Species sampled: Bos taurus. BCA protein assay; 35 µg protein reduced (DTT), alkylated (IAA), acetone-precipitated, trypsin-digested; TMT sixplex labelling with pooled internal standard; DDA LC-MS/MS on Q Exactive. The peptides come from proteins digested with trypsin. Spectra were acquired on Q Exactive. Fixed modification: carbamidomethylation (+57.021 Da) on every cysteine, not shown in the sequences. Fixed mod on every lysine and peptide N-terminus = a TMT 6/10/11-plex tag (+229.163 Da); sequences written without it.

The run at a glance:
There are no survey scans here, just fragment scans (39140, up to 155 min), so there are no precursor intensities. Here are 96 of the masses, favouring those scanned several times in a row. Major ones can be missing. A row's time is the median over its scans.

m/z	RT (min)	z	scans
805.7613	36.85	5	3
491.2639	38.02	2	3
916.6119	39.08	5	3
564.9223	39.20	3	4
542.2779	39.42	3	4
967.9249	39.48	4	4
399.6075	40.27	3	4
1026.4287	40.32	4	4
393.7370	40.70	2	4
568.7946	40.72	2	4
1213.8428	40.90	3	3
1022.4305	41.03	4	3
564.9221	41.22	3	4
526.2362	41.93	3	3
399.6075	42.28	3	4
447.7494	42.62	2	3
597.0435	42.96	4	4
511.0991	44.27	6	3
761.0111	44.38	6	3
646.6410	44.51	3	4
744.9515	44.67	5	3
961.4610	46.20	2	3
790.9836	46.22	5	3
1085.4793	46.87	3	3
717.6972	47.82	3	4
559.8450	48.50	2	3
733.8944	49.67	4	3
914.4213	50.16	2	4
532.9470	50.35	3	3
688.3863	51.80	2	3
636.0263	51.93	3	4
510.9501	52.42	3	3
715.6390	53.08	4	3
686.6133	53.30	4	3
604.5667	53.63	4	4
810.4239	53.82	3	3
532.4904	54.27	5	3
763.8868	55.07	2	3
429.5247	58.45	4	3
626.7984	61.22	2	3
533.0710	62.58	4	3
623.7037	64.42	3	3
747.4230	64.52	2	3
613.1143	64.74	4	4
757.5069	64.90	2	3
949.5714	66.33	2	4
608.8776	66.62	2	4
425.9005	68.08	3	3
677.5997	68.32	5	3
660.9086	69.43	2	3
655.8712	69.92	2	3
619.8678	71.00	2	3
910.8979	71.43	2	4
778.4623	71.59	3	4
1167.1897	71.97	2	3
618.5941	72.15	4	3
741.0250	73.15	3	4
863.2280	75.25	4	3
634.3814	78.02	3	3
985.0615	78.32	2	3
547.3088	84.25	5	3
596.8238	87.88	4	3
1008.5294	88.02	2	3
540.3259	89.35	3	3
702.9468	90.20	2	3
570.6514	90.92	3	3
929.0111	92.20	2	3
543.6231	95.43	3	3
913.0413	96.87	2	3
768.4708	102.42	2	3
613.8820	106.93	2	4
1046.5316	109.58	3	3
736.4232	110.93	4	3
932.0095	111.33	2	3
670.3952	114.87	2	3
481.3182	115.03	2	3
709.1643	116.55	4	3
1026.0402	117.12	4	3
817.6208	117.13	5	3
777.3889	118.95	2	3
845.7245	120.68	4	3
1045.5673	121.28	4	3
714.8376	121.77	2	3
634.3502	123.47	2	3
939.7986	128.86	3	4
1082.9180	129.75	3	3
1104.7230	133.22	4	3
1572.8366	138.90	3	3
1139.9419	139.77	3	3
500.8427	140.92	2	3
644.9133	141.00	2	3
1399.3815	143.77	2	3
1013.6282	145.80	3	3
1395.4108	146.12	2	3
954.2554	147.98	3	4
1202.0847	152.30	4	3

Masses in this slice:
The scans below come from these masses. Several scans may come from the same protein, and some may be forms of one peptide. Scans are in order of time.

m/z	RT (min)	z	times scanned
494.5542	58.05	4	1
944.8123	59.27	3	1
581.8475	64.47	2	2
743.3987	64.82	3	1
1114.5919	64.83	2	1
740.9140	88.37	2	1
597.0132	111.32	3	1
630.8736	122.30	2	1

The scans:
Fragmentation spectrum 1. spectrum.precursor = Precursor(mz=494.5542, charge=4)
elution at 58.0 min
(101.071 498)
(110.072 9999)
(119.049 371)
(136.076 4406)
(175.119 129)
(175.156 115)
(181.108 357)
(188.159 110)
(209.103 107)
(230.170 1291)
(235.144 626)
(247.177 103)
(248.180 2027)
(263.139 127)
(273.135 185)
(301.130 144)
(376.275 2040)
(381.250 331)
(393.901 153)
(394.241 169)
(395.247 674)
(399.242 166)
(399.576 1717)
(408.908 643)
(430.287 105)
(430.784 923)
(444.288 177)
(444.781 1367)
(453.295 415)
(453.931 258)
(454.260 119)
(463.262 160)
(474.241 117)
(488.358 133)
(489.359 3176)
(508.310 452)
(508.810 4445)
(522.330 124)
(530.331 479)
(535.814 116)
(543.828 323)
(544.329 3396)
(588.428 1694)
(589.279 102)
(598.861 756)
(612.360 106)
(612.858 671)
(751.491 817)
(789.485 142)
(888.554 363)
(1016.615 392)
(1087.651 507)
Assignment: not identified

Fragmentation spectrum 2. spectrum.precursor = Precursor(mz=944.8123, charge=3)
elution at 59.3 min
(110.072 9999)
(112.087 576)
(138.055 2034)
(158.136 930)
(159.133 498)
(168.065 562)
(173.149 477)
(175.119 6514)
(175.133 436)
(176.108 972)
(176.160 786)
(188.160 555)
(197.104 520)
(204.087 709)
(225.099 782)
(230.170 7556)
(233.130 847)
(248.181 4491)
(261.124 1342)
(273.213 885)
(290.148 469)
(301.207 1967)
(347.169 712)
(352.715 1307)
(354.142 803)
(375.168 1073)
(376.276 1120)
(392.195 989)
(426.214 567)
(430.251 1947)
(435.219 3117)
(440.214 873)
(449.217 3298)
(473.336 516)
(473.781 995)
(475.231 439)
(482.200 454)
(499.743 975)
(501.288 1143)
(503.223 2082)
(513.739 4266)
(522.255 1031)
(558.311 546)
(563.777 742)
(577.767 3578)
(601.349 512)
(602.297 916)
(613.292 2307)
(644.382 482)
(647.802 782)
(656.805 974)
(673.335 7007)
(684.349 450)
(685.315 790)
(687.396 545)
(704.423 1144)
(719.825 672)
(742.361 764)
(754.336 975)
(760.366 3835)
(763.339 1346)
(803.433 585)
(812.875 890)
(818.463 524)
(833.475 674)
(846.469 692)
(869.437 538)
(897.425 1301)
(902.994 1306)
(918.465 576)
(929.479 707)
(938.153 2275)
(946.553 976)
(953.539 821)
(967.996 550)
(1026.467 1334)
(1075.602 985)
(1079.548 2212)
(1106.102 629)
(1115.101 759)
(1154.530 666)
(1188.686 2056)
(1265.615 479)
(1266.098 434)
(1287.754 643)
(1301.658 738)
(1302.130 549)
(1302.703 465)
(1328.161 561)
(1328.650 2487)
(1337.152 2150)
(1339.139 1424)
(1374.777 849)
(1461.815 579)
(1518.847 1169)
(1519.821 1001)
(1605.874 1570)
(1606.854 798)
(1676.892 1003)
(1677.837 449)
Assignment: AEAGDSHEQASGSSVLELEKGDR selected as M+2 (high, 99%)
Source protein: Protein HP-25 homolog 1 (Q2KIX7)
Annotation:
imm(H): 110.072
imm(R-NH3): 112.087
y1: 175.119
int SH-CO: 197.104
int SH: 225.099
tag ion: 230.170
a1: 273.213
y2: 290.148
b1: 301.207
y3: 347.169
y4++: 352.715
int SHE: 354.142
b2: 430.251
b7-H2O++: 440.214
b7++: 449.217
y6++: 473.781
int SHEQ: 482.200
b3: 501.288
b8++: 513.739
b4: 558.311
b9++: 577.767
b10++: 613.292
y9++: 644.382
b11-H2O++: 647.802
b11++: 656.805
b5: 673.335
b12++: 685.315
y4-NH3: 687.396
y4: 704.423
b13-H2O++: 719.825
b6-H2O: 742.361
b6: 760.366
b14-H2O++: 763.339
y13++: 803.433
b15-H2O++: 812.875
y5: 833.475
a7: 869.437
b7: 897.425
y15++: 902.994
p-H2O+++: 938.153
y6: 946.553
b8: 1026.467
y7: 1075.602
y18++: 1079.548
b9: 1154.530
y8: 1188.686
y22++: 1265.615
y9: 1287.754
b22++: 1328.650
y10: 1374.777
y11: 1461.815
y12: 1518.847
y13: 1605.874
y14: 1676.892

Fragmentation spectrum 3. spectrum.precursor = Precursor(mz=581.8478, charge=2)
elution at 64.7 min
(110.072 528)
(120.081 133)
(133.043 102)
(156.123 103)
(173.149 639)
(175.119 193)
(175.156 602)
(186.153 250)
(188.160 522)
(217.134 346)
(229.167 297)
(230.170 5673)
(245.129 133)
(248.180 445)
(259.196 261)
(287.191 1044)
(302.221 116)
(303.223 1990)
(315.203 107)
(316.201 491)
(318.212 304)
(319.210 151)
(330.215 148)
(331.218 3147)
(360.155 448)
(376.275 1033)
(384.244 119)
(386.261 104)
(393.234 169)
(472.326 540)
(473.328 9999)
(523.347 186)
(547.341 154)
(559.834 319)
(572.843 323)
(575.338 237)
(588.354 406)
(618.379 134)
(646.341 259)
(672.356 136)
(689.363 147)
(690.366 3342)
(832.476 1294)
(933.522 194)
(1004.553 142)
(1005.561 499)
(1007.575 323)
Assignment: GLFHFRR selected as M+1 (very low, 35%); something else (medium, 65%)
Annotation:
imm(H): 110.072
imm(F): 120.081
y1: 175.119
tag ion: 230.170
a1: 259.196
b1: 287.191
y2: 331.218
b3: 547.341
p-NH3++: 572.843

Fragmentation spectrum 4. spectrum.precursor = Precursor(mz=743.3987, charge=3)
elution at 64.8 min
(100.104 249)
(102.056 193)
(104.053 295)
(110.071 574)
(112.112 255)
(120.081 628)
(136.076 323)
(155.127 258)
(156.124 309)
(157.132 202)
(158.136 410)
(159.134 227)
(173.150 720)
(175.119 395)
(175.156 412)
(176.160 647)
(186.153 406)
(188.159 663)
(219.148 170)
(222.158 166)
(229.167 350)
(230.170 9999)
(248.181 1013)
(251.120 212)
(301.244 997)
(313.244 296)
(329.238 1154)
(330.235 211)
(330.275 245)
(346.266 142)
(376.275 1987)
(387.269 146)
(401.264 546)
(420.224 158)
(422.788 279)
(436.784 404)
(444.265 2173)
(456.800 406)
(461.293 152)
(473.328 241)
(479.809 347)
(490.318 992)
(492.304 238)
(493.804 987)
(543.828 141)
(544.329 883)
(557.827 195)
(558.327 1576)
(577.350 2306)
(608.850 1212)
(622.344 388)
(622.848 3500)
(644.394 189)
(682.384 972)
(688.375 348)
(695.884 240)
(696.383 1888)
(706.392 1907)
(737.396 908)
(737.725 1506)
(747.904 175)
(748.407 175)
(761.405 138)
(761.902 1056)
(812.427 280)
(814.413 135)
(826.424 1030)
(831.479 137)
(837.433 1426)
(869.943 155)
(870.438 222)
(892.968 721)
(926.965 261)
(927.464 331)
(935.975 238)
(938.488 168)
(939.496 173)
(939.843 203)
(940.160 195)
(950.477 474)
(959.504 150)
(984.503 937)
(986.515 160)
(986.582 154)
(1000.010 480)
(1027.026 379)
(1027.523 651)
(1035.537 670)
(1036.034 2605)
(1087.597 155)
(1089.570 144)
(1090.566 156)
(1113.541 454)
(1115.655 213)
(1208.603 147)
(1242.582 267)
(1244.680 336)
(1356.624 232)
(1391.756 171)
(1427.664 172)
Assignment: VDKANEEFMESNK (high, 99%)
Source protein: ferroxidase (CP, A0A3Q1NJB1)
Annotation:
imm(E): 102.056
imm(M): 104.053
imm(F): 120.081
tag ion: 230.170
a1: 301.244
b1: 329.238
y1: 376.275
b3++: 401.264
b4++: 436.784
b2: 444.265
y2: 490.318
b5++: 493.804
int DKA: 544.329
b6++: 558.327
y3: 577.350
b7++: 622.848
b8++: 696.383
y4: 706.392
p-H2O+++: 737.396
p-NH3+++: 737.725
b9++: 761.902
b10++: 826.424
y5: 837.433
b11++: 869.943
b11++ isotope: 870.438
y11++: 892.968
b12++: 926.965
b12++ isotope: 927.464
y12++: 950.477
y6: 984.503
y7: 1113.541
b6: 1115.655
y8: 1242.582
b7: 1244.680
y9: 1356.624
b8: 1391.756
y10: 1427.664

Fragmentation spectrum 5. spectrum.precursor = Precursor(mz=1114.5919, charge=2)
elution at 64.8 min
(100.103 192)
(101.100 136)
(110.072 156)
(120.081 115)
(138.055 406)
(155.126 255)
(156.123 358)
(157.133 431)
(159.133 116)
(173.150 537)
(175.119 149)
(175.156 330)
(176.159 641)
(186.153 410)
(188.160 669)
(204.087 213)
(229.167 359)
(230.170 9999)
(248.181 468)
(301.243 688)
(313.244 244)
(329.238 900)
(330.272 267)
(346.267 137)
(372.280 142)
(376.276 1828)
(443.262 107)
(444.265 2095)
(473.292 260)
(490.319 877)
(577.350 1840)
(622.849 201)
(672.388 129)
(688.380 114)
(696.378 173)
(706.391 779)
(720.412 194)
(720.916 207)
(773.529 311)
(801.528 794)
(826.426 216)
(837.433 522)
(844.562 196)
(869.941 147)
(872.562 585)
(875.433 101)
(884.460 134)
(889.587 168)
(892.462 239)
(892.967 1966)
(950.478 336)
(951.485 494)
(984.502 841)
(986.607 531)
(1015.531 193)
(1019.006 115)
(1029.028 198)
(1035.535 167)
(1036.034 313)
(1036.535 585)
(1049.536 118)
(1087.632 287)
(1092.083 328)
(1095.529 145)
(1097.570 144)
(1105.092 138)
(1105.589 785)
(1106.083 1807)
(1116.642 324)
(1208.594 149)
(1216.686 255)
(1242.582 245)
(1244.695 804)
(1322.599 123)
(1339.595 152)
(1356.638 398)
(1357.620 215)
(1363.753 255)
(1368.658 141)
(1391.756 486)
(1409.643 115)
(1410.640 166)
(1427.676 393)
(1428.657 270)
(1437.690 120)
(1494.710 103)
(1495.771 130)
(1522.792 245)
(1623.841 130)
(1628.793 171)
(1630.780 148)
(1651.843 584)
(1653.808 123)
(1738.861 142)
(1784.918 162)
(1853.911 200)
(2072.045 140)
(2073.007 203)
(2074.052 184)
The same neutral mass as scan 4, in a different charge state and at about the same time. The peaks in common include scan 4's y4, y5, y6, y8, y9, y10, y11++ and y12++.
Assignment: VDKANEEFMESNK (high, 99%)
Source protein: ferroxidase (CP, A0A3Q1NJB1)
Annotation:
imm(F): 120.081
tag ion: 230.170
a1: 301.243
b1: 329.238
y1: 376.276
b2: 444.265
y2-NH3: 473.292
y2: 490.319
y3: 577.350
b7++: 622.849
int KANE: 672.388
y4-H2O: 688.380
b8++: 696.378
y4: 706.391
a3: 773.529
b3: 801.528
b10++: 826.426
y5: 837.433
a4: 844.562
b11++: 869.941
b4: 872.562
y11-NH3++: 884.460
y11++: 892.967
y12++: 950.478
y6: 984.502
b5: 986.607
y7-H2O: 1095.529
p-H2O++: 1105.589
p-NH3++: 1106.083
a7: 1216.686
y8: 1242.582
b7: 1244.695
y9-NH3: 1339.595
y9: 1356.638
a8: 1363.753
b8: 1391.756
y10-H2O: 1409.643
y10-NH3: 1410.640
y10: 1427.676
b9: 1522.792
a10: 1623.841
b10: 1651.843
b11: 1738.861
y11: 1784.918

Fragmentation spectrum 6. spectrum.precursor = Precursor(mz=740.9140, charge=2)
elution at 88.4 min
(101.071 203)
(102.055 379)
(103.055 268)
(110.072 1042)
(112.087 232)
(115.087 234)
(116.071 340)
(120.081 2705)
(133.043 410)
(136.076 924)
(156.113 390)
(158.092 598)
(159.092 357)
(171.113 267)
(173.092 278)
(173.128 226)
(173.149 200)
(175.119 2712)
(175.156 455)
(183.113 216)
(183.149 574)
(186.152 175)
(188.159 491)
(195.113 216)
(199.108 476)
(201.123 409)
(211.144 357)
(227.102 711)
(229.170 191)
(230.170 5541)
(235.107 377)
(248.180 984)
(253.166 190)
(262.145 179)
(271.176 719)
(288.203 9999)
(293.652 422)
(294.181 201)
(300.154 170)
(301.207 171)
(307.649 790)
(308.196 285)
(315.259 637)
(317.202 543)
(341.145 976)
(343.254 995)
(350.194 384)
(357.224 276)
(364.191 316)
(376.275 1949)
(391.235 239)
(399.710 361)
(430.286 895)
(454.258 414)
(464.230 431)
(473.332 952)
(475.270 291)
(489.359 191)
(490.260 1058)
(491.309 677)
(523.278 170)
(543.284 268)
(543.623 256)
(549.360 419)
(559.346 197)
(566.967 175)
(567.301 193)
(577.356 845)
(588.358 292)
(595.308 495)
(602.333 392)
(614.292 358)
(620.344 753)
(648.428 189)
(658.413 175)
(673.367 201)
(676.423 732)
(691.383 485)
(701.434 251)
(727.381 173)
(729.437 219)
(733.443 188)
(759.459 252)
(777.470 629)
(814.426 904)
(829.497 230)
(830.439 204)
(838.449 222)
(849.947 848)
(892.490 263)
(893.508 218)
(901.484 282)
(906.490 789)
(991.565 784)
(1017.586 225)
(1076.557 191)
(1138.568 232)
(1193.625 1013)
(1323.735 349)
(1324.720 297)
Assignment: LLYGDTVDSLR (low, 55%); something else (low, 45%)
Source protein: Unc-80 homolog, NALCN channel complex subunit (UNC80, A0AAA9T4D5), if the peptide is right
Annotation:
imm(R-NH3): 112.087
imm(Y): 136.076
y1-NH3: 158.092
y1: 175.119
tag ion: 230.170
y2-NH3: 271.176
y2: 288.203
a1: 315.259
b1: 343.254
y3-H2O: 357.224
y4: 490.260
a4: 648.428
b4-H2O: 658.413
b4: 676.423
b6: 892.490
b7: 991.565
y10: 1138.568
b9: 1193.625
Probable co-eluting peptide: SHCIAEVEKDAIPENLPPLTADFAEDK, charge 5, m/z 740.20; its peaks: y1 376.275, b2 454.258, b3 614.292, y3 620.344, y4 691.383, y5 838.449

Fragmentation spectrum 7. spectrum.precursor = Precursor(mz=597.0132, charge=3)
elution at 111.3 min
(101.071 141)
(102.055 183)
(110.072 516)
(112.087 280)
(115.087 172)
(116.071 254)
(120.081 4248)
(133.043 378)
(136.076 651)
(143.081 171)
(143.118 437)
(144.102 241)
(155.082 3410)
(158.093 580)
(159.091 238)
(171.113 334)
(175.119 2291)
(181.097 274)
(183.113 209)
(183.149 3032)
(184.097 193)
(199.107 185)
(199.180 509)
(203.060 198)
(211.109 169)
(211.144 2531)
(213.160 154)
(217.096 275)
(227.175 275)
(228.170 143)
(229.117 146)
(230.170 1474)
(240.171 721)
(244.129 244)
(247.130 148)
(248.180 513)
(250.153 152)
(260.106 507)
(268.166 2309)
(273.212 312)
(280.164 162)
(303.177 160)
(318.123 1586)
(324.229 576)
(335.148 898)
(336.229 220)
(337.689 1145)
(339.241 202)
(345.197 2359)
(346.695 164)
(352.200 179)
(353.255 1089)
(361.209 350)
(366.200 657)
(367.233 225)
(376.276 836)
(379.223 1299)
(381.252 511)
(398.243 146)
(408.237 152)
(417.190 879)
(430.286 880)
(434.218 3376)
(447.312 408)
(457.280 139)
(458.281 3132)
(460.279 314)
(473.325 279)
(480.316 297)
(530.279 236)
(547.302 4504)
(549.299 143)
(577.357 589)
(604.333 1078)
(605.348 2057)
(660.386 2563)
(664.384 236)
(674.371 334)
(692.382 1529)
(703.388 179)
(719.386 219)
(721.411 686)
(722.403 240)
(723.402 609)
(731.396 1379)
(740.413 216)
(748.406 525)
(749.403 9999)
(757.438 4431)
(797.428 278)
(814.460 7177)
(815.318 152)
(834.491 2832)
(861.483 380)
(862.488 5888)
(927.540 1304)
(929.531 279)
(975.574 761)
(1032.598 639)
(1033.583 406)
Assignment: DLFSGLIGPLIVCR (high, 99%)
Source protein: ferroxidase (CP, A0A3Q1NJB1)
Annotation:
imm(R-NH3): 112.087
imm(F): 120.081
imm(C(cam)): 133.043
int GL-CO: 143.118
int GP: 155.082
y1-NH3: 158.093
int GL: 171.113
y1: 175.119
int PL-CO: 183.149
int LI-CO: 199.180
int PL: 211.144
int IV: 213.160
int LI: 227.175
tag ion: 230.170
int VC: 260.106
int IGP: 268.166
y2-NH3: 318.123
int PLI: 324.229
y2: 335.148
b1: 345.197
y6++: 379.223
int LIGP: 381.252
y3-NH3: 417.190
a2: 430.286
y3: 434.218
b2: 458.281
y4-NH3: 530.279
y4: 547.302
a3: 577.357
b3: 605.348
y5: 660.386
a4: 664.384
b4-H2O: 674.371
b4: 692.382
a5: 721.411
b5-H2O: 731.396
y6-NH3: 740.413
b5: 749.403
y6: 757.438
y7-NH3: 797.428
y7: 814.460
a6: 834.491
b6: 862.488
y8: 927.540
b7: 975.574
b8: 1032.598

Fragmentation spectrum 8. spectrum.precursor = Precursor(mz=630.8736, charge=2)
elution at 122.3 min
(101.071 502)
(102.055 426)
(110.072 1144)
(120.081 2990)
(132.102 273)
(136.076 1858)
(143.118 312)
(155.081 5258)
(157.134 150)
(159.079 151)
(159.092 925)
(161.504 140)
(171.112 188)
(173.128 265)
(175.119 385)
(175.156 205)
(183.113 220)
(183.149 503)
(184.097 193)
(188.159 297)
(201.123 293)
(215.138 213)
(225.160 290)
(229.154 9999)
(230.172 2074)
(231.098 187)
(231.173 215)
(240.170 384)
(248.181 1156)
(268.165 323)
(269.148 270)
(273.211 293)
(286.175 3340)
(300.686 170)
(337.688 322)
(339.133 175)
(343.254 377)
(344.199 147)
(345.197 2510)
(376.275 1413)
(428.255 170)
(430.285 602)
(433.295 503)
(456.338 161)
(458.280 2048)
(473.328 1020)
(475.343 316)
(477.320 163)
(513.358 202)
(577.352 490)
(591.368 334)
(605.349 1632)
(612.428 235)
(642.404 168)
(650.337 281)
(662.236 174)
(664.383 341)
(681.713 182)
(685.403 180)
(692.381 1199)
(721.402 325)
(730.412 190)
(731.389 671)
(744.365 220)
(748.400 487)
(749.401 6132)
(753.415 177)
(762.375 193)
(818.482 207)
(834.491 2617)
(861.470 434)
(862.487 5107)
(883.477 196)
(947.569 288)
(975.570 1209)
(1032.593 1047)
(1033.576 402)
Against scan 7, the neutral mass is about 528.29 Da lighter. Shared peaks include scan 7's b1, b2, b3, b4, b5, b6, b7 and b8. Moved by the same mass: scan 7's y5 to 132.102 (y1 here), y6 to 229.154 (y2 here), y7 to 286.175 (y3 here).
Assignment: DLFSGLIGPL (high, 99%)
Source protein: ferroxidase (CP, A0A3Q1NJB1)
Annotation:
imm(F): 120.081
y1: 132.102
int GL-CO: 143.118
int GP: 155.081
int GL: 171.112
y2: 229.154
y3-H2O: 268.165
y3: 286.175
b1: 345.197
a2: 430.285
b2: 458.280
a3: 577.352
b3: 605.349
a4: 664.383
b4: 692.381
b5-H2O: 731.389
b5: 749.401
a6: 834.491
b6: 862.487
a7: 947.569
b7: 975.570
b8: 1032.593

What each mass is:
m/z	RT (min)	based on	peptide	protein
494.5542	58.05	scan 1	unknown	-
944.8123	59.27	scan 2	AEAGDSHEQASGSSVLELEKGDR selected as M+2	Protein HP-25 homolog 1 (Q2KIX7)
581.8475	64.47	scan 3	GLFHFRR selected as M+1 (only a guess)	-
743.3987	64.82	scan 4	VDKANEEFMESNK	ferroxidase (A0A3Q1NJB1)
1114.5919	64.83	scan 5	VDKANEEFMESNK	ferroxidase (A0A3Q1NJB1)
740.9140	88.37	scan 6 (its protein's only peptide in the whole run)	LLYGDTVDSLR (uncertain)	UNC80, if the peptide is right (rests on one peptide)
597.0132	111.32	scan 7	DLFSGLIGPLIVCR	ferroxidase (A0A3Q1NJB1)
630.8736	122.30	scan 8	DLFSGLIGPL	ferroxidase (A0A3Q1NJB1)

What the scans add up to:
- Scans 4, 5, 7 and 8: 3 peptides of ferroxidase (CP, A0A3Q1NJB1). These scans cover residues 883-896 and 940-952 of its 1060 residues.